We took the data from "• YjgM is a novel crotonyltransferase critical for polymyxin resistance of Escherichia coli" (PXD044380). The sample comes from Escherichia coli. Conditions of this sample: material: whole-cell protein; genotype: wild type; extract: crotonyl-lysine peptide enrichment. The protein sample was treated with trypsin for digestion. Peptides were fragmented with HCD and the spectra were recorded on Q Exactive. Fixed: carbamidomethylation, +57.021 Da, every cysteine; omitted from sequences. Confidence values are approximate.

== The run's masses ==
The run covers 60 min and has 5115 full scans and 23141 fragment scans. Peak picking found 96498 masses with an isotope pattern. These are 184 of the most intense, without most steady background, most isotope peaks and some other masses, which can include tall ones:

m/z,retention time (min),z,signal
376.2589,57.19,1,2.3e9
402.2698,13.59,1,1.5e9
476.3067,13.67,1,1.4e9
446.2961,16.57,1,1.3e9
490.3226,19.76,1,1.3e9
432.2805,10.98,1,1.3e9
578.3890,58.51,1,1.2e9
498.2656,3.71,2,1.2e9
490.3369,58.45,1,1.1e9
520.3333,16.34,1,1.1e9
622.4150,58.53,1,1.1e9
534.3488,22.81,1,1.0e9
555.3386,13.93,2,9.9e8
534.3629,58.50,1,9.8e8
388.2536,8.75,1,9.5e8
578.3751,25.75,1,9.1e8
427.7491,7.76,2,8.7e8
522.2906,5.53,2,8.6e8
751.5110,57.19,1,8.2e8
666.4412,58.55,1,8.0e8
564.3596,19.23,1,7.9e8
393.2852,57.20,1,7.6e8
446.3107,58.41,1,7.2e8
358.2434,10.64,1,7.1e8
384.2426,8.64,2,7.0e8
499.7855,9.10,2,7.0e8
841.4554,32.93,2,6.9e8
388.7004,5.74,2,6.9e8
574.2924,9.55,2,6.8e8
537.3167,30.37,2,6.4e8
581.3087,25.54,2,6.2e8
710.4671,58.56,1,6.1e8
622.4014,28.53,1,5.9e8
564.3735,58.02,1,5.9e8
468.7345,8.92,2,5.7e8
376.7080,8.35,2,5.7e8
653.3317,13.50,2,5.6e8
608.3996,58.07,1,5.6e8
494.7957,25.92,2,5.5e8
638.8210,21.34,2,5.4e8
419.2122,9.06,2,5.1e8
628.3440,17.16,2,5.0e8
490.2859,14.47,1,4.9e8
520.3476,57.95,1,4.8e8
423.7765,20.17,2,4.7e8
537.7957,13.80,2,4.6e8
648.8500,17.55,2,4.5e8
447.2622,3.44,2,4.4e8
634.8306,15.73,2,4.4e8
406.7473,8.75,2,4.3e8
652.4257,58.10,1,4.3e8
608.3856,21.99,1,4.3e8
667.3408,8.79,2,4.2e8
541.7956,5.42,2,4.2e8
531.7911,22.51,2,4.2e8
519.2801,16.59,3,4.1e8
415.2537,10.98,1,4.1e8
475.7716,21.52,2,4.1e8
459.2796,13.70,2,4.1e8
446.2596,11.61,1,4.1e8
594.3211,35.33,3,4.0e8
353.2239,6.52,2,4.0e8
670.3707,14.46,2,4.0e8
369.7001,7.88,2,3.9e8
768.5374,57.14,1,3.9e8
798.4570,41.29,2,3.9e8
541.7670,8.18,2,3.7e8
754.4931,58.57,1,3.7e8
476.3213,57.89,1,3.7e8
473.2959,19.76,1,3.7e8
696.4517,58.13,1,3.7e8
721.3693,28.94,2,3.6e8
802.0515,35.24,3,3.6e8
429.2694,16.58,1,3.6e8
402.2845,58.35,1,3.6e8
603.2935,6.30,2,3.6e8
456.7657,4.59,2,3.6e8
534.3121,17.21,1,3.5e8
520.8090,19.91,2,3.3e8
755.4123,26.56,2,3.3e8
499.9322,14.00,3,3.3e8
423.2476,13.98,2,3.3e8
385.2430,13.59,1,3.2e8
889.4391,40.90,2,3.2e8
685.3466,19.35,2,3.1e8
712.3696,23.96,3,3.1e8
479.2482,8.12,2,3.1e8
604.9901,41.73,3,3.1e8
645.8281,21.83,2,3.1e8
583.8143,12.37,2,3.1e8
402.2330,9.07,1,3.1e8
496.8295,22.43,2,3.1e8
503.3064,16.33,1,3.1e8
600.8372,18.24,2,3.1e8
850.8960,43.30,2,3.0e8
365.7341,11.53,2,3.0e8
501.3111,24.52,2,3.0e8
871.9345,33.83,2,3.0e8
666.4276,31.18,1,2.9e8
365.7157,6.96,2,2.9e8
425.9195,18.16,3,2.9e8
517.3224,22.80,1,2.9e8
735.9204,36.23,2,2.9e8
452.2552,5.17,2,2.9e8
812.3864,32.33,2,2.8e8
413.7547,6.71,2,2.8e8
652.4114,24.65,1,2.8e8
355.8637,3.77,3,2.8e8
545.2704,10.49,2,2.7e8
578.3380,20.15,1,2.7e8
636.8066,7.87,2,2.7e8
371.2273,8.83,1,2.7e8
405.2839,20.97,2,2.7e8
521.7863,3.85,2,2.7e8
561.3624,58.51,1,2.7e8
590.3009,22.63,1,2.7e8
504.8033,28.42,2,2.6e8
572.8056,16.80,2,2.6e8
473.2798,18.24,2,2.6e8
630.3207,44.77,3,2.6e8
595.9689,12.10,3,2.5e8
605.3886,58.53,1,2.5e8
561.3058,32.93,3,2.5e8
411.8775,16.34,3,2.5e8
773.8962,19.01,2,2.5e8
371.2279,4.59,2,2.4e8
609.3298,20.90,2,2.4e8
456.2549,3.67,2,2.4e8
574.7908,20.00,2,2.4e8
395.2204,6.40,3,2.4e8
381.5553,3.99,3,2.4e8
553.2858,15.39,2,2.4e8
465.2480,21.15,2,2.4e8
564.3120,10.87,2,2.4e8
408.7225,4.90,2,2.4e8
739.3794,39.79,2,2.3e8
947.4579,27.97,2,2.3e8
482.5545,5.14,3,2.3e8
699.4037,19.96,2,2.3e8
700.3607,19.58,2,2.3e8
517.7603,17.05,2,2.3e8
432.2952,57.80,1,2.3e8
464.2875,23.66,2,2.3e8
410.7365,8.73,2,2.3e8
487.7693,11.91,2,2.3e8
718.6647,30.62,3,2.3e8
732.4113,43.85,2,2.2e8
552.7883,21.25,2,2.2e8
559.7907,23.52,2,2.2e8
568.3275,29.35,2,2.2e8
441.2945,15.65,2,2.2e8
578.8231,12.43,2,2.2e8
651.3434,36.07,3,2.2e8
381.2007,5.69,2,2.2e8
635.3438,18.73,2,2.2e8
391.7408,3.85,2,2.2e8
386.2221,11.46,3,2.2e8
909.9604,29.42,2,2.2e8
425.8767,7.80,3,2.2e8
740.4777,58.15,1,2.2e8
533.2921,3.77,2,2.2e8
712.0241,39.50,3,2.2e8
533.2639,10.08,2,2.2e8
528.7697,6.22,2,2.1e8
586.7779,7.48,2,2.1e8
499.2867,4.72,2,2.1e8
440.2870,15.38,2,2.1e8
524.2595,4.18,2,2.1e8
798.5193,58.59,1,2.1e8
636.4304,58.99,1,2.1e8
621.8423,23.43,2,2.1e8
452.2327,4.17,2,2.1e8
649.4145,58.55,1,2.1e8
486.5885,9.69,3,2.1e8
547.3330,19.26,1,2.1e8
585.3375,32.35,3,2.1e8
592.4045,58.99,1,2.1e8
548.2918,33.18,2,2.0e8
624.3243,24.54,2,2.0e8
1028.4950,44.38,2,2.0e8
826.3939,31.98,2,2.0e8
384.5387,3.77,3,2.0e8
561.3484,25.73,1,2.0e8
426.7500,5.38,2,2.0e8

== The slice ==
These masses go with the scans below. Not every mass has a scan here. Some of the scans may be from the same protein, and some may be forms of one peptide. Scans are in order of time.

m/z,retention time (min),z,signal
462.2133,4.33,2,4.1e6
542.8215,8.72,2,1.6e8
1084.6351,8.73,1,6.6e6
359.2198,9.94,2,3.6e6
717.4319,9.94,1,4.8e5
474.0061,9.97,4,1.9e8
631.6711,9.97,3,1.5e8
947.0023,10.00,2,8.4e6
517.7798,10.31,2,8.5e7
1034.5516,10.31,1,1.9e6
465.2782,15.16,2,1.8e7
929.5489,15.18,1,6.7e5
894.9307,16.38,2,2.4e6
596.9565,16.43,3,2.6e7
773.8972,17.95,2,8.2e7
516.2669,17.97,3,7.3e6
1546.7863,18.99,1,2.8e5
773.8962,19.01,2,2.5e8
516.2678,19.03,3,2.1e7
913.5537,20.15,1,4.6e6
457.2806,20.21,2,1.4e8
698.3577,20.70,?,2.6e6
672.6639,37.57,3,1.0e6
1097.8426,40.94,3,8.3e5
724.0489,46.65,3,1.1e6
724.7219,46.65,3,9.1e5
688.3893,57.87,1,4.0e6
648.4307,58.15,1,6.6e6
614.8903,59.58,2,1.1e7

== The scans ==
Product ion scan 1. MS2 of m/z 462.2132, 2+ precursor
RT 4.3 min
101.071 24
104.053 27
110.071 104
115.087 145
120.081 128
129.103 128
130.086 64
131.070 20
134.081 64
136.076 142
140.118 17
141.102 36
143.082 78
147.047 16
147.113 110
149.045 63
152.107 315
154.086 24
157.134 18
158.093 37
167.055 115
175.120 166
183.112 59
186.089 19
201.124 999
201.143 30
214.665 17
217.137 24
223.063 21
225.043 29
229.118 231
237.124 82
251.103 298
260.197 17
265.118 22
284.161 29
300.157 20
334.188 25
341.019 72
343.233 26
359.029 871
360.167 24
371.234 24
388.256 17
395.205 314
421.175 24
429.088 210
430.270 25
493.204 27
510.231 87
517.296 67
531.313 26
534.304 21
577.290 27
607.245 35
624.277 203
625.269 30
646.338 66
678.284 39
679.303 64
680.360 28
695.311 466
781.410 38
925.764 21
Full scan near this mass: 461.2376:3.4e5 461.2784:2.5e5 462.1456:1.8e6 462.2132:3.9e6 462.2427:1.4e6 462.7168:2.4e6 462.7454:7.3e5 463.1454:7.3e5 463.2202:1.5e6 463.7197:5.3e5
Call: DLANDGYR - high, 99%
Ion assignments:
  136.076 imm. Y
  158.093 y1-17
  175.120 y1
  186.089 AN internal
  201.124 a2
  229.118 b2
  300.157 b3
  395.205 y3
  493.204 y4-17
  510.231 y4
  607.245 y5-17
  624.277 y5
  678.284 y6-17
  695.311 y6
Apparently also in the isolation window: AATYEQIK, 2+, precursor 462.24. Ions: b2 143.082, y1 147.113, y2 260.197, y3 388.256, y4 517.296, y5 680.360, y6 781.410

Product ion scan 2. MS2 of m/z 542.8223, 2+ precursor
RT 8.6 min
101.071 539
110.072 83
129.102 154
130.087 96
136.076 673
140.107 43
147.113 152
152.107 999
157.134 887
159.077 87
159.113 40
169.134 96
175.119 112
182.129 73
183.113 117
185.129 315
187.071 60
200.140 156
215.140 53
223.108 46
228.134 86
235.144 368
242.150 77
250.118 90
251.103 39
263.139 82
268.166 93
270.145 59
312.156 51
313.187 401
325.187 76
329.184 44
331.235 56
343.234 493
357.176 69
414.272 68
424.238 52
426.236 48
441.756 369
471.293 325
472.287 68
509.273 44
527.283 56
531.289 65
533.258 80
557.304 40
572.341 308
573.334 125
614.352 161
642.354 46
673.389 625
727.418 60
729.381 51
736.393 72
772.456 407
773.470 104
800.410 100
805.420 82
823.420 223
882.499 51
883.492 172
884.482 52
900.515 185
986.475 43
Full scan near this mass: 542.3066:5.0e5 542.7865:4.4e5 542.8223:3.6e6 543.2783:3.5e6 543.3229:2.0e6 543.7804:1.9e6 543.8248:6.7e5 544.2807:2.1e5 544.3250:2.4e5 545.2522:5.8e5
Call: AIQVTTGAK(+68.03)K - high, 99%
Ion assignments:
  101.071 imm. Q
  129.102 y1-18
  130.087 y1-17
  147.113 y1
  157.134 a2
  159.077 TG internal
  185.129 b2
  200.140 QV-28 internal
  228.134 QV internal
  242.150 IQ internal
  268.166 AK(+68.03) internal
  313.187 b3
  325.187 GAK(+68.03) internal
  329.184 QVT internal
  343.234 y2
  414.272 y3
  426.236 TGAK(+68.03) internal
  441.756 y8-18^2+
  471.293 y4
  572.341 y5
  614.352 b6
  673.389 y6
  772.456 y7
  882.499 y8-18
  883.492 y8-17
  900.515 y8

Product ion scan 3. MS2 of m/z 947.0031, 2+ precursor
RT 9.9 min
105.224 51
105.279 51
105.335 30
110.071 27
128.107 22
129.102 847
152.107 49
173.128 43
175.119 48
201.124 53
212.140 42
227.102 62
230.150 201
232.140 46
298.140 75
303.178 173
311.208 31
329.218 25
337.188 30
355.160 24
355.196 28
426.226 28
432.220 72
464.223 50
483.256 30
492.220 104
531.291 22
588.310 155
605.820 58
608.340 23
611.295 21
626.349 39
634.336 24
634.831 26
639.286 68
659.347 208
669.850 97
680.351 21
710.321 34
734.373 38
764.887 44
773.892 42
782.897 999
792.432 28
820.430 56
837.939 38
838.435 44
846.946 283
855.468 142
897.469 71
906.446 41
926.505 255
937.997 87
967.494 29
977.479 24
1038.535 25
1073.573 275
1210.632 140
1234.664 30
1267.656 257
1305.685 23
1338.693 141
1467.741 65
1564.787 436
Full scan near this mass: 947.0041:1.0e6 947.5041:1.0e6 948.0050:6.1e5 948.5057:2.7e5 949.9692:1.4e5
Call: VTKPEAGHFAK(+68.03)AGVEAGR - high, 99%
Ion assignments:
  110.071 imm. H
  173.128 a2
  175.119 y1
  201.124 b2
  212.140 TK-18 internal
  227.102 PE internal
  230.150 TK internal
  232.140 y2
  298.140 PEA internal
  303.178 y3
  311.208 b3-18
  329.218 b3
  337.188 KPE-18 internal
  355.160 PEAG internal
  355.196 KPE internal
  432.220 y4
  492.220 PEAGH internal
  531.291 y5
  588.310 y6
  605.820 y11^2+
  608.340 b6-18
  626.349 b6
  634.336 y12^2+
  639.286 PEAGHF internal
  659.347 y7
  669.850 y13^2+
  734.373 y14^2+
  773.892 y15-18^2+
  782.897 y15^2+
  792.432 a8
  820.430 b8
  837.939 y16-18^2+
  838.435 y8-17
  846.946 y16^2+
  855.468 y8
  897.469 y17^2+
  926.505 y9
  937.997 precursor-18^2+
  967.494 b9
  1038.535 b10
  1073.573 y10
  1210.632 y11
  1234.664 b11
  1267.656 y12
  1305.685 b12
  1338.693 y13
  1467.741 y14
  1564.787 y15

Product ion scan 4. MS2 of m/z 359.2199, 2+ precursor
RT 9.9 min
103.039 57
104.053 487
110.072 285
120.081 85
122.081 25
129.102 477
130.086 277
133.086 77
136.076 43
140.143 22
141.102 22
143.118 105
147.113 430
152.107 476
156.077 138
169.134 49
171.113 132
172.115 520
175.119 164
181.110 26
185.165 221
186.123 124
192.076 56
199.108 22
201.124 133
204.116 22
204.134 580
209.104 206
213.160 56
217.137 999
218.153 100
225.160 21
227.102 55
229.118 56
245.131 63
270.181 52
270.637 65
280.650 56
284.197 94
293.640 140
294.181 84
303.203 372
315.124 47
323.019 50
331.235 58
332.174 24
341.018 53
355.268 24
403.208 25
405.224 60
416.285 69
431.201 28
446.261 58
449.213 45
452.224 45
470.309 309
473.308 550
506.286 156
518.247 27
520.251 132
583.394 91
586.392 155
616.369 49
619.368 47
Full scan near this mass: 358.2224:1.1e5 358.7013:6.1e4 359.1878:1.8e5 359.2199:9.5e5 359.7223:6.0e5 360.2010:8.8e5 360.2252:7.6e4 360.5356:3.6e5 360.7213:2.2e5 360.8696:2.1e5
Call: MIGLVGK - high, 99%
Ion assignments:
  104.053 imm. M
  129.102 y1-18
  130.086 y1-17
  143.118 IG-28 internal
  147.113 y1
  171.113 IG internal
  185.165 LV-28 internal
  186.123 y2-18
  204.134 y2
  213.160 LV internal
  217.137 a2
  245.131 b2
  270.181 GLV internal
  284.197 IGL internal
  303.203 y3
  416.285 y4
  473.308 y5
  586.392 y6

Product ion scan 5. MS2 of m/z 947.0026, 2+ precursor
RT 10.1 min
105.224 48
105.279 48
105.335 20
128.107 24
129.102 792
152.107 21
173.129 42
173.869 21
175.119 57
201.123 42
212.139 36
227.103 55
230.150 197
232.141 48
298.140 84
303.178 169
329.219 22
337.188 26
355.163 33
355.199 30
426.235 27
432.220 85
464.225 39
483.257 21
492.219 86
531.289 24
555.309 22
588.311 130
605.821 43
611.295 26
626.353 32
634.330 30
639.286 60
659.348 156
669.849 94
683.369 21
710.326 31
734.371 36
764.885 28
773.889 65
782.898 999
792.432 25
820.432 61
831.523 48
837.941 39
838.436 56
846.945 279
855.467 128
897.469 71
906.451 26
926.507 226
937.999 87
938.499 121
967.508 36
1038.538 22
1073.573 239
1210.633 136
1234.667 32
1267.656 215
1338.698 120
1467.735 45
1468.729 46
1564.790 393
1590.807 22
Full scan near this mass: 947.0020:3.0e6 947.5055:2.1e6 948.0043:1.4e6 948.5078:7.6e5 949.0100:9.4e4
The same precursor as scan 3 and at about the same time. The peaks in common include that scan's y13, y13^2+, y14, y14^2+, y15, y15^2+, y16^2+ and y17^2+.
Call: VTKPEAGHFAK(+68.03)AGVEAGR - high, 99%
Ion assignments:
  173.129 a2
  175.119 y1
  201.123 b2
  212.139 TK-18 internal
  227.103 PE internal
  230.150 TK internal
  232.141 y2
  298.140 PEA internal
  303.178 y3
  329.219 b3
  337.188 KPE-18 internal
  355.163 PEAG internal
  355.199 KPE internal
  426.235 KPEA internal
  432.220 y4
  492.219 PEAGH internal
  531.289 y5
  555.309 b5
  588.311 y6
  605.821 y11^2+
  626.353 b6
  634.330 y12^2+
  639.286 PEAGHF internal
  659.348 y7
  669.849 y13^2+
  683.369 b7
  734.371 y14^2+
  773.889 y15-18^2+
  782.898 y15^2+
  792.432 a8
  820.432 b8
  837.941 y16-18^2+
  838.436 y8-17
  846.945 y16^2+
  855.467 y8
  897.469 y17^2+
  926.507 y9
  937.999 precursor-18^2+
  938.499 precursor-18^2+ isotope
  967.508 b9
  1038.538 b10
  1073.573 y10
  1210.633 y11
  1234.667 b11
  1267.656 y12
  1338.698 y13
  1467.735 y14
  1468.729 y14 isotope
  1564.790 y15

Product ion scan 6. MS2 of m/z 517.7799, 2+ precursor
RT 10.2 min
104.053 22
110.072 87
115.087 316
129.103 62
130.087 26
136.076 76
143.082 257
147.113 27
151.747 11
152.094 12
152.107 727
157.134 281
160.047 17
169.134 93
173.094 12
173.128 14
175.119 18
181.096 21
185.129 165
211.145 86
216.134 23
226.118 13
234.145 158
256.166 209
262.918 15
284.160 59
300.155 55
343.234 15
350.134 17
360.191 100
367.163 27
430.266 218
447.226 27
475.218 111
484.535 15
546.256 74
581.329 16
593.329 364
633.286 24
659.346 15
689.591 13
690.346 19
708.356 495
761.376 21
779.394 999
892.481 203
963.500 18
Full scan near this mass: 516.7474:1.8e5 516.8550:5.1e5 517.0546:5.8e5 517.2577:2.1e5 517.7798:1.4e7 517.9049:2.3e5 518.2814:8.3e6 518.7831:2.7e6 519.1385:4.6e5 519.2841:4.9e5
Call: AAIADYK(+68.03)SK - high, 99%
Ion assignments:
  115.087 a2
  129.103 y1-18
  130.087 y1-17
  136.076 imm. Y
  143.082 b2
  147.113 y1
  157.134 AI-28 internal
  185.129 AI internal
  216.134 y2-18
  234.145 y2
  256.166 b3
  284.160 K(+68.03)S internal
  300.155 IAD internal
  350.134 ADY internal
  360.191 YK(+68.03) internal
  430.266 y3
  447.226 YK(+68.03)S internal
  475.218 DYK(+68.03) internal
  546.256 ADYK(+68.03) internal
  593.329 y4
  690.346 y5-18
  708.356 y5
  761.376 y6-18
  779.394 y6
  892.481 y7

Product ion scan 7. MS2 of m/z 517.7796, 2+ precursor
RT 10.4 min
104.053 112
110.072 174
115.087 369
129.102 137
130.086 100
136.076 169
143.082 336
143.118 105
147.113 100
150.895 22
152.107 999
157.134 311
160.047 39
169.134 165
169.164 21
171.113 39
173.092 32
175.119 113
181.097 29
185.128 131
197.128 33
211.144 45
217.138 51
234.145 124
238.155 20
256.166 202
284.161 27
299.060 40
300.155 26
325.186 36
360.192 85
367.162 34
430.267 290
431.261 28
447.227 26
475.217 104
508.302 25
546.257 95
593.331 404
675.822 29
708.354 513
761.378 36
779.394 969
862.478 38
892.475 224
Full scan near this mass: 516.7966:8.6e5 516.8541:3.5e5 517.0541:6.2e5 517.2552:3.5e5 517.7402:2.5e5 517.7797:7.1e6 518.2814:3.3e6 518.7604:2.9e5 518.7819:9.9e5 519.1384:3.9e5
Same precursor as scan 6 and at about the same time. The peaks in common include scan 6's b3, y1, y2, y3, y4, y5, y6 and y7.
Call: AAIADYK(+68.03)SK - high, 99%
Ion assignments:
  115.087 a2
  129.102 y1-18
  130.086 y1-17
  136.076 imm. Y
  143.082 b2
  147.113 y1
  157.134 AI-28 internal
  185.128 AI internal
  234.145 y2
  238.155 b3-18
  256.166 b3
  284.161 K(+68.03)S internal
  300.155 IAD internal
  360.192 YK(+68.03) internal
  430.267 y3
  447.227 YK(+68.03)S internal
  475.217 DYK(+68.03) internal
  546.257 ADYK(+68.03) internal
  593.331 y4
  708.354 y5
  761.378 y6-18
  779.394 y6
  892.475 y7

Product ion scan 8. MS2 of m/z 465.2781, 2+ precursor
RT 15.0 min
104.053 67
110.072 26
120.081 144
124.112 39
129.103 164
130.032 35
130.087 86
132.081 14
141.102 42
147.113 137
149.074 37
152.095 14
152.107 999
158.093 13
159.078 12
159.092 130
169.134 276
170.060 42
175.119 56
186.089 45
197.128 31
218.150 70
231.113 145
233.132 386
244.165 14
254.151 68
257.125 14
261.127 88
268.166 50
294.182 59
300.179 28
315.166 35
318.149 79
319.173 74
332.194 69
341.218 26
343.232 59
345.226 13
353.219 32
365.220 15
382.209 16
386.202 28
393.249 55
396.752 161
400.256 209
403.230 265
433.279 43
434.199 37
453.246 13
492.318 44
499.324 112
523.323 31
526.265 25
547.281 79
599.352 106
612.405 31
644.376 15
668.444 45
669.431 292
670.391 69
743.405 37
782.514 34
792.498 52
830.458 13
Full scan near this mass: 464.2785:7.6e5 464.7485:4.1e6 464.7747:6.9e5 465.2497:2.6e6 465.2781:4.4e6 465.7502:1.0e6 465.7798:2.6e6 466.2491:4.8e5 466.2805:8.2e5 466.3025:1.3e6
Call: M(+15.99)IGLVGK(+68.03)K - high, 99%
Ion assignments:
  104.053 imm. M
  129.103 y1-18
  130.087 y1-17
  147.113 y1
  197.128 b2-64
  233.132 a2
  254.151 b3-64
  261.127 b2
  318.149 b3
  343.232 y2
  353.219 VGK(+68.03) internal
  400.256 y3
  433.279 precursor-64^2+
  499.324 y4
  523.323 b6-64
  612.405 y5
  669.431 y6
  782.514 y7

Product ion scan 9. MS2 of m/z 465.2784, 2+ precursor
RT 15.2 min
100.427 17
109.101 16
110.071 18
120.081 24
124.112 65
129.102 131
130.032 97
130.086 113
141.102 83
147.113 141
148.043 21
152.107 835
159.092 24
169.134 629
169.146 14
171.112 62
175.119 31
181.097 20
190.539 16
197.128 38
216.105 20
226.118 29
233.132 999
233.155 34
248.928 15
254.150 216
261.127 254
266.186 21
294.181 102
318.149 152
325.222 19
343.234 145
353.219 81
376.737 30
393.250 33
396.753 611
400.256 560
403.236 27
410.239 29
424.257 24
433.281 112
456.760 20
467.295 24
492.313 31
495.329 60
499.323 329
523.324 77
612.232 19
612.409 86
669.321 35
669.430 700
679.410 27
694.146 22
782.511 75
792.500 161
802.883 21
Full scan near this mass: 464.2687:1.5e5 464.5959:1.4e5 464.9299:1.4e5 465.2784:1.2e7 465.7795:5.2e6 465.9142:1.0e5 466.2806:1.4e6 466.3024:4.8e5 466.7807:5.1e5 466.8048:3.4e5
The same precursor as scan 8 and at about the same time. Shared peaks include that scan's b3, y1, y2, y3, y4, y5, y6 and y7.
Call: M(+15.99)IGLVGK(+68.03)K - high, 99%
Ion assignments:
  129.102 y1-18
  130.086 y1-17
  147.113 y1
  171.112 IG internal
  197.128 b2-64
  233.132 a2
  254.150 b3-64
  261.127 b2
  318.149 b3
  325.222 y2-18
  343.234 y2
  353.219 VGK(+68.03) internal
  400.256 y3
  433.281 precursor-64^2+
  456.760 precursor-17^2+
  499.323 y4
  523.324 b6-64
  612.409 y5
  669.430 y6
  782.511 y7

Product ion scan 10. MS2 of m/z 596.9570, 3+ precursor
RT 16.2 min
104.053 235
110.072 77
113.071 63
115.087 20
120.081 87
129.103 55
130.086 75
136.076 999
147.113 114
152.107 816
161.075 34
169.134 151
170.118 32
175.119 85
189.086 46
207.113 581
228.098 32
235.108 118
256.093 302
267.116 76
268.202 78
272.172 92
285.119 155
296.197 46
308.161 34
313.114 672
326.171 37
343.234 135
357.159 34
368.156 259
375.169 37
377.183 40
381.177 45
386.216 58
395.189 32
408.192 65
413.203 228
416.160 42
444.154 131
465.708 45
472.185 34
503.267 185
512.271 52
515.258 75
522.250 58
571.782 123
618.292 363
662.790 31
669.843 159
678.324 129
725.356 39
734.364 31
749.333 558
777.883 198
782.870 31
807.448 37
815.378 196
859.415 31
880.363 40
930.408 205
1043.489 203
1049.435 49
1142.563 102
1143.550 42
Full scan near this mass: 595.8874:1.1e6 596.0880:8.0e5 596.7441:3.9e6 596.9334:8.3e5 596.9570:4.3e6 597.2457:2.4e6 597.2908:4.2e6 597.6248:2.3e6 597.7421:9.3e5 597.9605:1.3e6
Call: AYSEK(+68.03)VIDHYENPR - high, 99%
Ion assignments:
  110.072 imm. H
  136.076 imm. Y
  175.119 y1
  207.113 a2
  235.108 b2
  272.172 y2
  386.216 y3
  408.192 y6^2+
  413.203 SEK(+68.03) internal
  465.708 y7^2+
  512.271 SEK(+68.03)V internal
  515.258 y4
  522.250 y8^2+
  571.782 y9^2+
  669.843 y10^2+
  678.324 y5
  725.356 y11-18^2+
  734.364 y11^2+
  777.883 y12^2+
  815.378 y6
  859.415 y13^2+
  930.408 y7
  1043.489 y8
  1142.563 y9

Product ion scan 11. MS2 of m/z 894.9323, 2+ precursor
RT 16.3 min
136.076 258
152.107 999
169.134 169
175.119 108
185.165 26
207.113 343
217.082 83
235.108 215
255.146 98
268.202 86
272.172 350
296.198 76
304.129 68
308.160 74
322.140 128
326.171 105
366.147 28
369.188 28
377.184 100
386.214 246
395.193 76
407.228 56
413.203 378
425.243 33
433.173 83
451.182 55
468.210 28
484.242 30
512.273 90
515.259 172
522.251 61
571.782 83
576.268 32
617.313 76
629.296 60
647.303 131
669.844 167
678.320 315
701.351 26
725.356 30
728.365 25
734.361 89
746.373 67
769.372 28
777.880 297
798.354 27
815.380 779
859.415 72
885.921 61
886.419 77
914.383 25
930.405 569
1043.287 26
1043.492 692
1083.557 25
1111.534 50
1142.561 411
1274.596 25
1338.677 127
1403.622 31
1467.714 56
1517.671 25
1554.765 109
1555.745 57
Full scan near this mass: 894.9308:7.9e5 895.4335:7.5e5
Same neutral mass as scan 10, in a different charge state and at about the same time. Shared peaks include that scan's y8, y8^2+, y9, y9^2+, y10^2+, y11^2+, y12^2+ and y13^2+.
Call: AYSEK(+68.03)VIDHYENPR - high, 99%
Ion assignments:
  136.076 imm. Y
  175.119 y1
  207.113 a2
  217.082 SE internal
  235.108 b2
  255.146 y2-17
  268.202 K(+68.03)V-28 internal
  272.172 y2
  296.198 K(+68.03)V internal
  304.129 b3-18
  308.160 EK(+68.03)-18 internal
  322.140 b3
  326.171 EK(+68.03) internal
  369.188 y3-17
  386.214 y3
  395.193 SEK(+68.03)-18 internal
  407.228 EK(+68.03)V-18 internal
  413.203 SEK(+68.03) internal
  425.243 EK(+68.03)V internal
  433.173 b4-18
  451.182 b4
  512.273 SEK(+68.03)V internal
  515.259 y4
  522.251 y8^2+
  571.782 y9^2+
  576.268 YSEK(+68.03) internal
  629.296 b5-18
  647.303 b5
  669.844 y10^2+
  678.320 y5
  725.356 y11-18^2+
  728.365 b6-18
  734.361 y11^2+
  746.373 b6
  769.372 y12-17^2+
  777.880 y12^2+
  798.354 y6-17
  815.380 y6
  859.415 y13^2+
  885.921 precursor-18^2+
  886.419 precursor-17^2+
  930.405 y7
  1043.492 y8
  1111.534 b9
  1142.561 y9
  1274.596 b10
  1338.677 y10
  1467.714 y11
  1517.671 b12
  1554.765 y12

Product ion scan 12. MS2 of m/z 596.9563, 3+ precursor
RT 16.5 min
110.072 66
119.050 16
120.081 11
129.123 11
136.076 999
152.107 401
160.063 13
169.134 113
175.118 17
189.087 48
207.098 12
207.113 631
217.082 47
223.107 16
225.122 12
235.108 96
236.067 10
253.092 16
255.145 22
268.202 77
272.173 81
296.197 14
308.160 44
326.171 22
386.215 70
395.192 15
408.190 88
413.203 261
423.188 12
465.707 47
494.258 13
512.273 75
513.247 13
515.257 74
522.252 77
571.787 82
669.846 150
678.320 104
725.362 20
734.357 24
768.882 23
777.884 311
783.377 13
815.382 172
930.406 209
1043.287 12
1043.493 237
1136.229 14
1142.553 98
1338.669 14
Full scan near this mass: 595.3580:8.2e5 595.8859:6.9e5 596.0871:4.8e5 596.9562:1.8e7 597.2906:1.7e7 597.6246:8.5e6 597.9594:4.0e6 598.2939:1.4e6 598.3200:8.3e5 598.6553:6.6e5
Same precursor as scan 10 and at about the same time. The peaks in common include scan 10's y7^2+, y8, y8^2+, y9, y9^2+, y10^2+, y11^2+ and y12^2+.
Call: AYSEK(+68.03)VIDHYENPR - high, 99%
Ion assignments:
  110.072 imm. H
  136.076 imm. Y
  175.118 y1
  189.087 SE-28 internal
  207.113 a2
  217.082 SE internal
  235.108 b2
  253.092 DH internal
  255.145 y2-17
  268.202 K(+68.03)V-28 internal
  272.173 y2
  296.197 K(+68.03)V internal
  308.160 EK(+68.03)-18 internal
  326.171 EK(+68.03) internal
  386.215 y3
  395.192 SEK(+68.03)-18 internal
  408.190 y6^2+
  413.203 SEK(+68.03) internal
  465.707 y7^2+
  512.273 SEK(+68.03)V internal
  513.247 y8-18^2+
  515.257 y4
  522.252 y8^2+
  571.787 y9^2+
  669.846 y10^2+
  678.320 y5
  725.362 y11-18^2+
  734.357 y11^2+
  768.882 y12-18^2+
  777.884 y12^2+
  815.382 y6
  930.406 y7
  1043.493 y8
  1142.553 y9
  1338.669 y10

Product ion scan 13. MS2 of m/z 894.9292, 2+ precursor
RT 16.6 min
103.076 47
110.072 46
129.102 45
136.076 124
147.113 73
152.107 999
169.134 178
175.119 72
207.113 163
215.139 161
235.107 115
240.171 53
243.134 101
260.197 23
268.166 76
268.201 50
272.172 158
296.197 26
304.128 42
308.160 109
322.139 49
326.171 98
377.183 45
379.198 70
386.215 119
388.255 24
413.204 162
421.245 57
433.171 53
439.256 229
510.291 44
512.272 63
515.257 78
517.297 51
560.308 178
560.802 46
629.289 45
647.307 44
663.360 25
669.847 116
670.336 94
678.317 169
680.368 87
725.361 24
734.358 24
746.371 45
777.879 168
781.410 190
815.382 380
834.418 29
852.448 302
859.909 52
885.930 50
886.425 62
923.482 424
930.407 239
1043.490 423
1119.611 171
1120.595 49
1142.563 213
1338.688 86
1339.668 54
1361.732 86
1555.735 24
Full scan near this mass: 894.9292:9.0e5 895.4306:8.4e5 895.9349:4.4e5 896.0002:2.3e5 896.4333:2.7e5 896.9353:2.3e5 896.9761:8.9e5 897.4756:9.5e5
Same neutral mass as scan 12, in a different charge state and at about the same time. Shared peaks include that scan's y6, y7, y8, y9, y10, y10^2+, y11^2+ and y12^2+.
Call: AYSEK(+68.03)VIDHYENPR - high, 99%
Ion assignments:
  110.072 imm. H
  136.076 imm. Y
  175.119 y1
  207.113 a2
  235.107 b2
  268.201 K(+68.03)V-28 internal
  272.172 y2
  296.197 K(+68.03)V internal
  304.128 b3-18
  308.160 EK(+68.03)-18 internal
  322.139 b3
  326.171 EK(+68.03) internal
  386.215 y3
  413.204 SEK(+68.03) internal
  433.171 b4-18
  512.272 SEK(+68.03)V internal
  515.257 y4
  629.289 b5-18
  647.307 b5
  669.847 y10^2+
  678.317 y5
  725.361 y11-18^2+
  734.358 y11^2+
  746.371 b6
  777.879 y12^2+
  815.382 y6
  885.930 precursor-18^2+
  886.425 precursor-17^2+
  930.407 y7
  1043.490 y8
  1142.563 y9
  1338.688 y10

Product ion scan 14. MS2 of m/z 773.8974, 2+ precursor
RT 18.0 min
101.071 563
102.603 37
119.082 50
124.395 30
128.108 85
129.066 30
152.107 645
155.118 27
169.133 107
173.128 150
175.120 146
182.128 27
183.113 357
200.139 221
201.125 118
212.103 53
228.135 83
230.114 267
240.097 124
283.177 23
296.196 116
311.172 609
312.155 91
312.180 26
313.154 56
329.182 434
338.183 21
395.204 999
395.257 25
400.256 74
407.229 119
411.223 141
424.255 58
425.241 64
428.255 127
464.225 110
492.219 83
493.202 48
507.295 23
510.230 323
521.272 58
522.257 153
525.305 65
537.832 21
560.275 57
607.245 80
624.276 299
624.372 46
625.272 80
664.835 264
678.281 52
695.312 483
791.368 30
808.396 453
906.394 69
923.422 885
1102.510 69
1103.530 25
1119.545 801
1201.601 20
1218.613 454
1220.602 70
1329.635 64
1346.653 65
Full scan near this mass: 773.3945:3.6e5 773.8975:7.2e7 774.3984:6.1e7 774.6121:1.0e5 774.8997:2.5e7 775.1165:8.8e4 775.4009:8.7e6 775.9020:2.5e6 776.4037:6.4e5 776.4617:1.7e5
Against scan 1, this peptide measures about 623.37 Da heavier. The peaks in common include that scan's y1, y3, y4, y5 and y6.
Call: VTQVK(+68.03)DLANDGYR - high, 99%
Ion assignments:
  101.071 imm. Q
  173.128 a2
  175.120 y1
  183.113 b2-18
  200.139 QV-28 internal
  201.125 b2
  212.103 TQ-18 internal
  228.135 QV internal
  230.114 TQ internal
  296.196 VK(+68.03) internal
  311.172 b3-18
  312.155 b3-17
  329.182 b3
  338.183 y2
  395.204 y3
  400.256 a4
  411.223 b4-17
  424.255 QVK(+68.03) internal
  425.241 K(+68.03)DL internal
  428.255 b4
  492.219 y4-18
  493.202 y4-17
  510.230 y4
  525.305 TQVK(+68.03) internal
  560.275 y9^2+
  607.245 y5-17
  624.276 y5
  624.372 b5
  664.835 y11-18^2+
  678.281 y6-17
  695.312 y6
  791.368 y7-17
  808.396 y7
  906.394 y8-17
  923.422 y8
  1102.510 y9-17
  1119.545 y9
  1201.601 y10-17
  1218.613 y10
  1329.635 y11-17

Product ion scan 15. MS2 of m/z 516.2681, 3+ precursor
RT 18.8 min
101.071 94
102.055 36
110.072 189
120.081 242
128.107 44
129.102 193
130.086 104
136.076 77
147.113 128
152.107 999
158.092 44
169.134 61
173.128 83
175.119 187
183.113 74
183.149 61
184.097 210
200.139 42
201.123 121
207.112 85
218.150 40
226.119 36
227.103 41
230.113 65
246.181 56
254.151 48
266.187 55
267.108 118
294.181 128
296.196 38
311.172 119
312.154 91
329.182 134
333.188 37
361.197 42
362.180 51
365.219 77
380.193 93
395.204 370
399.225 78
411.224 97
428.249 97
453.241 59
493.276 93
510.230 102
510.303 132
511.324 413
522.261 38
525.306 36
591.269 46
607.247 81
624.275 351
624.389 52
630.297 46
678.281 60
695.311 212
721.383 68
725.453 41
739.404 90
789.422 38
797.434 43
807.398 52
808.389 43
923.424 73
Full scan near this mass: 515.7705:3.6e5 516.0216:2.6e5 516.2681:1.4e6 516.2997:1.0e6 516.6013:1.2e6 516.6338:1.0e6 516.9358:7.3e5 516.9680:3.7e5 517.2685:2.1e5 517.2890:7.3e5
The same neutral mass as scan 14, at another charge. The peaks in common include scan 14's b4, y1, y3, y4, y5, y6, y7 and y8.
Call: VTQVK(+68.03)DLANDGYR - high, 99%
Ion assignments:
  101.071 imm. Q
  136.076 imm. Y
  158.092 y1-17
  173.128 a2
  175.119 y1
  183.113 b2-18
  201.123 b2
  311.172 b3-18
  312.154 b3-17
  329.182 b3
  361.197 b6-18^2+
  395.204 y3
  411.224 b4-17
  428.249 b4
  510.230 y4
  525.306 TQVK(+68.03) internal
  607.247 y5-17
  624.275 y5
  678.281 y6-17
  695.311 y6
  721.383 b6-18
  739.404 b6
  808.389 y7
  923.424 y8

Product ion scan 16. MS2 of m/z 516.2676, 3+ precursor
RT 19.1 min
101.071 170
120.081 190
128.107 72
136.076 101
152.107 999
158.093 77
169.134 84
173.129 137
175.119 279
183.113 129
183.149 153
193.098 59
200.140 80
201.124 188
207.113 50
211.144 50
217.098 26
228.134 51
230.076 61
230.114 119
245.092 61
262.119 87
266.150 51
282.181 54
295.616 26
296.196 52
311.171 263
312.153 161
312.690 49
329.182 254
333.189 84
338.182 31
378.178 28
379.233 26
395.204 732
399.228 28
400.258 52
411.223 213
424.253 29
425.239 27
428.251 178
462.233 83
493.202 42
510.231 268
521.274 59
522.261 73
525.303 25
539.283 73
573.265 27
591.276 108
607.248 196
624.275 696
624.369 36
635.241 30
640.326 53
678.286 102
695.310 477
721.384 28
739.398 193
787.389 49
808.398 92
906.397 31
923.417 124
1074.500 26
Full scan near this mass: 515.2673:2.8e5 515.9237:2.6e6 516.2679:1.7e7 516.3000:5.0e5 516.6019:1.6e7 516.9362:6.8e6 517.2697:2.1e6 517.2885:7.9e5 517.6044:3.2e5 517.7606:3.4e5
The same neutral mass as scan 14, in a different charge state. Shared peaks include scan 14's y1, y2, y3, y4, y5, y6, y7 and y8.
Call: VTQVK(+68.03)DLANDGYR - high, 99%
Ion assignments:
  101.071 imm. Q
  136.076 imm. Y
  158.093 y1-17
  173.129 a2
  175.119 y1
  183.113 b2-18
  200.140 QV-28 internal
  201.124 b2
  228.134 QV internal
  230.076 ND internal
  230.114 TQ internal
  296.196 VK(+68.03) internal
  311.171 b3-18
  312.153 b3-17
  312.690 b5^2+
  329.182 b3
  338.182 y2
  378.178 y3-17
  395.204 y3
  400.258 a4
  411.223 b4-17
  424.253 QVK(+68.03) internal
  425.239 K(+68.03)DL internal
  428.251 b4
  493.202 y4-17
  510.231 y4
  525.303 TQVK(+68.03) internal
  539.283 QVK(+68.03)D internal
  607.248 y5-17
  624.275 y5
  624.369 b5
  678.286 y6-17
  695.310 y6
  721.384 b6-18
  739.398 b6
  808.398 y7
  906.397 y8-17
  923.417 y8

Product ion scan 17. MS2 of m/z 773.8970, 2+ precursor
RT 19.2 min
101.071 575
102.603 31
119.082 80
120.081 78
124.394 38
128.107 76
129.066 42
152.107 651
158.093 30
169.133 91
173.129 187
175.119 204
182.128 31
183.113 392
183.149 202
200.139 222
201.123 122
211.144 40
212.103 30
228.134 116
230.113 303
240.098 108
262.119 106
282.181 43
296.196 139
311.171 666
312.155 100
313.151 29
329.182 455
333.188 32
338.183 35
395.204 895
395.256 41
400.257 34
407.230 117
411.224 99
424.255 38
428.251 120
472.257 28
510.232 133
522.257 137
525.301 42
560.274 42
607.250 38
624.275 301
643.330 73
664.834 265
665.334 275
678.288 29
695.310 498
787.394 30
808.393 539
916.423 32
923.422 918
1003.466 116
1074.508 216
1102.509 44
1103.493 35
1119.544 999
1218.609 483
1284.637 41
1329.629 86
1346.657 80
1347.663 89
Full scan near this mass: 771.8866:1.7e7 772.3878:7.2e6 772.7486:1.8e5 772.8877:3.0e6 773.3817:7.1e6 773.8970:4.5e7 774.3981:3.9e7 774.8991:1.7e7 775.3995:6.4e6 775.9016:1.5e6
The same precursor as scan 14. The peaks in common include scan 14's y4, y5, y6, y7, y8, y9, y9^2+ and y10.
Call: VTQVK(+68.03)DLANDGYR - high, 99%
Ion assignments:
  101.071 imm. Q
  158.093 y1-17
  173.129 a2
  175.119 y1
  183.113 b2-18
  200.139 QV-28 internal
  201.123 b2
  212.103 TQ-18 internal
  228.134 QV internal
  230.113 TQ internal
  296.196 VK(+68.03) internal
  311.171 b3-18
  312.155 b3-17
  329.182 b3
  338.183 y2
  395.204 y3
  400.257 a4
  411.224 b4-17
  424.255 QVK(+68.03) internal
  428.251 b4
  510.232 y4
  525.301 TQVK(+68.03) internal
  560.274 y9^2+
  607.250 y5-17
  624.275 y5
  664.834 y11-18^2+
  665.334 y11-18^2+ isotope
  678.288 y6-17
  695.310 y6
  808.393 y7
  923.422 y8
  1102.509 y9-17
  1119.544 y9
  1218.609 y10

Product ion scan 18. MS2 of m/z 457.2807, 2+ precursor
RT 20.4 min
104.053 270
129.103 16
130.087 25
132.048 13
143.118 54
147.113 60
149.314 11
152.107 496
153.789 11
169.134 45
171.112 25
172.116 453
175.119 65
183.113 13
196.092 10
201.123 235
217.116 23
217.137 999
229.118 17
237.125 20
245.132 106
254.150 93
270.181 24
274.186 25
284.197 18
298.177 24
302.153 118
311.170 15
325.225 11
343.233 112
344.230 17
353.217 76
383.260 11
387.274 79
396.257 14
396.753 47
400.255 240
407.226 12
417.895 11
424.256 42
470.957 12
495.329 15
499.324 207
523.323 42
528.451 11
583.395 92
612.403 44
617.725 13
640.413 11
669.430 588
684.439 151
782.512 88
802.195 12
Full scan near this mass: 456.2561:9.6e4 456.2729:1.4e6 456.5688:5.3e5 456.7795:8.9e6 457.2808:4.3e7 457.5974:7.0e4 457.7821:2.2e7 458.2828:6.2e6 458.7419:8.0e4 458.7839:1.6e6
Against scan 8, the neutral mass is about 15.99 Da lighter. Shared peaks include scan 8's y1, y2, y3, y4, y5, y6 and y7. Moved by the same mass: that scan's b2 to 245.132, b3 to 302.153.
Call: MIGLVGK(+68.03)K - high, 99%
Ion assignments:
  104.053 imm. M
  129.103 y1-18
  130.087 y1-17
  143.118 IG-28 internal
  147.113 y1
  171.112 IG internal
  217.137 a2
  245.132 b2
  254.150 GK(+68.03) internal
  270.181 GLV internal
  284.197 IGL internal
  302.153 b3
  325.225 y2-18
  343.233 y2
  353.217 VGK(+68.03) internal
  400.255 y3
  499.324 y4
  612.403 y5
  669.430 y6
  782.512 y7

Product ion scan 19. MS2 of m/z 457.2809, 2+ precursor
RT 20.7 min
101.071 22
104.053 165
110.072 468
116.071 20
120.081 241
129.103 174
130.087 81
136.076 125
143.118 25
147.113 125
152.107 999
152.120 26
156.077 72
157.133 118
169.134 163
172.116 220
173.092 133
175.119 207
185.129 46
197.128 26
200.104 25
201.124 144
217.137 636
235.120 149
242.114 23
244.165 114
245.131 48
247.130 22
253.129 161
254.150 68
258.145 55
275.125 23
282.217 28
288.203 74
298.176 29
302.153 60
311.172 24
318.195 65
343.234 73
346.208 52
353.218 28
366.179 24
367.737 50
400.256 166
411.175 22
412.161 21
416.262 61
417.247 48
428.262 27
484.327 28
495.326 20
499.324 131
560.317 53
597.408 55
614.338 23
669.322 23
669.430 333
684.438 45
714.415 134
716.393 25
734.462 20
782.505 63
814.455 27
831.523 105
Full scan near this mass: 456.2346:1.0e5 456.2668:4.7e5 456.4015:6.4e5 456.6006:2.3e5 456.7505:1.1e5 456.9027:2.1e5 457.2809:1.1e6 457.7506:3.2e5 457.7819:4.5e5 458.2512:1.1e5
Same precursor as scan 18 and at about the same time. Shared peaks include that scan's b2, b3, y1, y2, y3, y4 and y6.
Call: MIGLVGK(+68.03)K - high, 99%
Ion assignments:
  104.053 imm. M
  129.103 y1-18
  130.087 y1-17
  147.113 y1
  217.137 a2
  245.131 b2
  302.153 b3
  343.234 y2
  353.218 VGK(+68.03) internal
  400.256 y3
  499.324 y4
  669.430 y6

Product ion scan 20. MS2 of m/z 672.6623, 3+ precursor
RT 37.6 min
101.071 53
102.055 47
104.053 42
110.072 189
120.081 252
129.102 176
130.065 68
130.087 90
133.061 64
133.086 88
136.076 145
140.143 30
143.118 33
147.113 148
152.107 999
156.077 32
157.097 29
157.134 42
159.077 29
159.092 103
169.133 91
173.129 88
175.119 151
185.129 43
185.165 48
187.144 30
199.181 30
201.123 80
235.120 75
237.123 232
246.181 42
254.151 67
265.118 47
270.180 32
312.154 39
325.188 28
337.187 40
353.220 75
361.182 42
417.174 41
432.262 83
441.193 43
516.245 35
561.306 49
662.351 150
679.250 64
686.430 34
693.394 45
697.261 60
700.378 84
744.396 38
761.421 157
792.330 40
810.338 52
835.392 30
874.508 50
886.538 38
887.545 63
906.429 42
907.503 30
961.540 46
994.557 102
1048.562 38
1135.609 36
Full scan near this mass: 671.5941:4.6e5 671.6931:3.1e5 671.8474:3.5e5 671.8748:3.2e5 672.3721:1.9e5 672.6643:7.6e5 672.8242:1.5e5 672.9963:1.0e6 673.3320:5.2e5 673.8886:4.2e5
Call: TYGCGSAIASSSLVTEWVK - high, 99%
Ion assignments:
  102.055 imm. E
  129.102 y1-18
  130.087 y1-17
  136.076 imm. Y
  147.113 y1
  159.092 imm. W
  237.123 a2
  246.181 y2
  265.118 b2
  417.174 TEW internal
  432.262 y3
  516.245 VTEW internal
  561.306 y4
  662.351 y5
  679.250 b7-18
  697.261 b7
  744.396 y6-17
  761.421 y6
  792.330 b8-18
  810.338 b8
  874.508 y7
  961.540 y8
  1048.562 y9
  1135.609 y10

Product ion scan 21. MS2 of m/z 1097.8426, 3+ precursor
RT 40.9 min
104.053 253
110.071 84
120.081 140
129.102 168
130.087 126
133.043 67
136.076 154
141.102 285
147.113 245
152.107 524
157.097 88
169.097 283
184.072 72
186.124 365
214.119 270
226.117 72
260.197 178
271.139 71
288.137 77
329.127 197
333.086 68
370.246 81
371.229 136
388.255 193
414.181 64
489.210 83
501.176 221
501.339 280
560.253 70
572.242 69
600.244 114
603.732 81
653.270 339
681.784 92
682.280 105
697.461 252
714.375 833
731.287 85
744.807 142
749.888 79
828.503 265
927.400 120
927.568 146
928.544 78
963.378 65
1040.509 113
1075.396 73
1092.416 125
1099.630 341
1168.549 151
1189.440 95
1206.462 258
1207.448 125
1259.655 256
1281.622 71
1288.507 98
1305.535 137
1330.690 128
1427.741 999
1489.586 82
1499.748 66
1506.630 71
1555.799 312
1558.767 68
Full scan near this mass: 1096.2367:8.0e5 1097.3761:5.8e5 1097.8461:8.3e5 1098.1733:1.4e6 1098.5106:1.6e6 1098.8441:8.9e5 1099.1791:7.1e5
Call: NVGSFDNNDENVGSGMVGAPACGDVMK(+68.03)LQIK - high, 99%
Ion assignments:
  104.053 imm. M
  120.081 imm. F
  129.102 y1-18
  130.087 y1-17
  133.043 imm. C(cam)
  141.102 AP-28 internal
  147.113 y1
  157.097 VG internal
  169.097 AP internal
  186.124 a2
  214.119 b2
  226.117 GAP internal
  260.197 y2
  271.139 b3
  288.137 GMV internal
  329.127 PAC internal
  333.086 CGD internal
  370.246 y3-18
  371.229 y3-17
  388.255 y3
  501.176 PACGD internal
  501.339 y4
  600.244 PACGDV internal
  697.461 y5
  714.375 y12^2+
  749.888 y13^2+
  828.503 y6
  927.568 y7
  963.378 b9
  1075.396 b10-17
  1092.416 b10
  1099.630 y9
  1189.440 b11-17
  1206.462 b11
  1259.655 y10
  1288.507 b12-17
  1305.535 b12
  1330.690 y11
  1427.741 y12
  1489.586 b15-17
  1555.799 y14

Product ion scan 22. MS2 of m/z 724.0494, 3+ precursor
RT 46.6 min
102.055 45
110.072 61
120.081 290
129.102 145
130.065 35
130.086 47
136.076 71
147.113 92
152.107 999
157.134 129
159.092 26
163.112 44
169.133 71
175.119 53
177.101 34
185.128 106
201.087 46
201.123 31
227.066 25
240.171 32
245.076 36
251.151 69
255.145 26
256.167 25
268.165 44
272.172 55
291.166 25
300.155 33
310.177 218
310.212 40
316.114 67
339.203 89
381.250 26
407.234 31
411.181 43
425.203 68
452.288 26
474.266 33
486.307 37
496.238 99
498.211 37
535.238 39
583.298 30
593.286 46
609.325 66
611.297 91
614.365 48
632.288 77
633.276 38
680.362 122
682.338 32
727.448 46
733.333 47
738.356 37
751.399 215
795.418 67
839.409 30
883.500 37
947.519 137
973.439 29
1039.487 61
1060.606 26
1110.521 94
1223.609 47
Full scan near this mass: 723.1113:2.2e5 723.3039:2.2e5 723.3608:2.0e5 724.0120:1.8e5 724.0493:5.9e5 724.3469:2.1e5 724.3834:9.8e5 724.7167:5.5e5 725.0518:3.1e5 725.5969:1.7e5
Call: IHCSILAEDAIK(+68.03)AAIADYK - fairly high, 90%
Ion assignments:
  102.055 imm. E
  110.072 imm. H
  129.102 y1-18
  130.086 y1-17
  136.076 imm. Y
  147.113 y1
  251.151 b2
  256.167 AAI internal
  300.155 DAI internal
  310.177 y2
  316.114 AED internal
  339.203 K(+68.03)AA internal
  381.250 AIK(+68.03) internal
  411.181 b3
  425.203 y3
  452.288 AIK(+68.03)A internal
  474.266 y8^2+
  496.238 y4
  498.211 b4
  593.286 b5-18
  609.325 y5
  611.297 b5
  680.362 y6
  751.399 y7
  795.418 b7
  947.519 y8
  1039.487 b9
  1060.606 y9
  1110.521 b10
  1223.609 b11

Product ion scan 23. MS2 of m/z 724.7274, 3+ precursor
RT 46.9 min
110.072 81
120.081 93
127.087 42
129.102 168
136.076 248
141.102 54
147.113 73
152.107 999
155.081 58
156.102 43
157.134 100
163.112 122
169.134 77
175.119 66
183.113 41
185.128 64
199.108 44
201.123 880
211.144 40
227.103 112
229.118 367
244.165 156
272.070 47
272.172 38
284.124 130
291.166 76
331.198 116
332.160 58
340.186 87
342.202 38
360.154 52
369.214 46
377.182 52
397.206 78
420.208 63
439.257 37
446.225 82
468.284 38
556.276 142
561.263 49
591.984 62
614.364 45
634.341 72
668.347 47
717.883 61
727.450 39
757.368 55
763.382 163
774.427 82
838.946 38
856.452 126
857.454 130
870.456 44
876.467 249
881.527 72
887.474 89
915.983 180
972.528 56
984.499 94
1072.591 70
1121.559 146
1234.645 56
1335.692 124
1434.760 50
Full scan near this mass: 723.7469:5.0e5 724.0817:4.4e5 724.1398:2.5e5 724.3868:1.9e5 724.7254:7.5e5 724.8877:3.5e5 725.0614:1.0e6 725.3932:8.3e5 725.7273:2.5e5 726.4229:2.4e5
Call: DIIGPELVTLHNLK(+68.03)DDSPK - fairly high, 90%
Ion assignments:
  110.072 imm. H
  129.102 y1-18
  147.113 y1
  201.123 a2
  229.118 b2
  244.165 y2
  284.124 GPE internal
  331.198 y3
  340.186 PEL internal
  342.202 b3
  397.206 IGPE internal
  439.257 PELV internal
  446.225 y4
  668.347 y11^2+
  717.883 y12^2+
  757.368 y6
  774.427 y13^2+
  838.946 y14^2+
  870.456 y7
  887.474 y15^2+
  915.983 y16^2+
  972.528 y17^2+
  984.499 y8
  1121.559 y9
  1234.645 y10
  1335.692 y11
  1434.760 y12

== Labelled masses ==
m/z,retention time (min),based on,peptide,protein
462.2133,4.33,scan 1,DLANDGYR,rplC
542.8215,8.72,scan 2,AIQVTTGAK(+68.03)K,rplC
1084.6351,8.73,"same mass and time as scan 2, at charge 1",AIQVTTGAK(+68.03)K,rplC
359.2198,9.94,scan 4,MIGLVGK,rplC
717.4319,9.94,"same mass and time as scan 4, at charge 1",MIGLVGK,rplC
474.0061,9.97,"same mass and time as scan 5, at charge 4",VTKPEAGHFAK(+68.03)AGVEAGR,rplC
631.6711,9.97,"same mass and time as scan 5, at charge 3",VTKPEAGHFAK(+68.03)AGVEAGR,rplC
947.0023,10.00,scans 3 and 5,VTKPEAGHFAK(+68.03)AGVEAGR,rplC
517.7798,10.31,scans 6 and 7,AAIADYK(+68.03)SK,iscU
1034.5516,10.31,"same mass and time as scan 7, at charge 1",AAIADYK(+68.03)SK,iscU
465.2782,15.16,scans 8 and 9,M(+15.99)IGLVGK(+68.03)K,rplC
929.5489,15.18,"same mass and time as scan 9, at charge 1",M(+15.99)IGLVGK(+68.03)K,rplC
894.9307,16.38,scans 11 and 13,AYSEK(+68.03)VIDHYENPR,iscU
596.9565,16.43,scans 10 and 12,AYSEK(+68.03)VIDHYENPR,iscU
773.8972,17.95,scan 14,VTQVK(+68.03)DLANDGYR,rplC
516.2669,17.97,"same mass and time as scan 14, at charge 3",VTQVK(+68.03)DLANDGYR,rplC
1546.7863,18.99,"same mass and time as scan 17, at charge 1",VTQVK(+68.03)DLANDGYR,rplC
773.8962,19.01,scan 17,VTQVK(+68.03)DLANDGYR,rplC
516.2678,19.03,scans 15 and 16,VTQVK(+68.03)DLANDGYR,rplC
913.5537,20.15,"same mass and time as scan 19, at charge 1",MIGLVGK(+68.03)K,rplC
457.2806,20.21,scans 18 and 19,MIGLVGK(+68.03)K,rplC
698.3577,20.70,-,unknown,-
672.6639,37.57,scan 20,TYGCGSAIASSSLVTEWVK,iscU
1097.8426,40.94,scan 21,NVGSFDNNDENVGSGMVGAPACGDVMK(+68.03)LQIK,iscU
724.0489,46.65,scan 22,IHCSILAEDAIK(+68.03)AAIADYK,iscU
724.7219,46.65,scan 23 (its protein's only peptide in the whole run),DIIGPELVTLHNLK(+68.03)DDSPK,fldB (rests on one peptide)
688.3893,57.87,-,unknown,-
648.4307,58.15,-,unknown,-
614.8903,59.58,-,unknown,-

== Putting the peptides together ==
- Scans 1, 2, 3, 4, 5, 8, 9, 14, 15, 16, 17, 18 and 19: 6 peptides of Large ribosomal subunit protein uL3 (rplC, P60440). These scans cover residues 1-8, 34-56 and 60-77 of its 209 residues.
- Scans 6, 7, 10, 11, 12, 13, 20, 21 and 22: 5 peptides of Iron-sulfur cluster assembly scaffold protein IscU (iscU, P0ACD6). These scans cover residues 2-46, 60-78 and 104-124 of its 128 residues.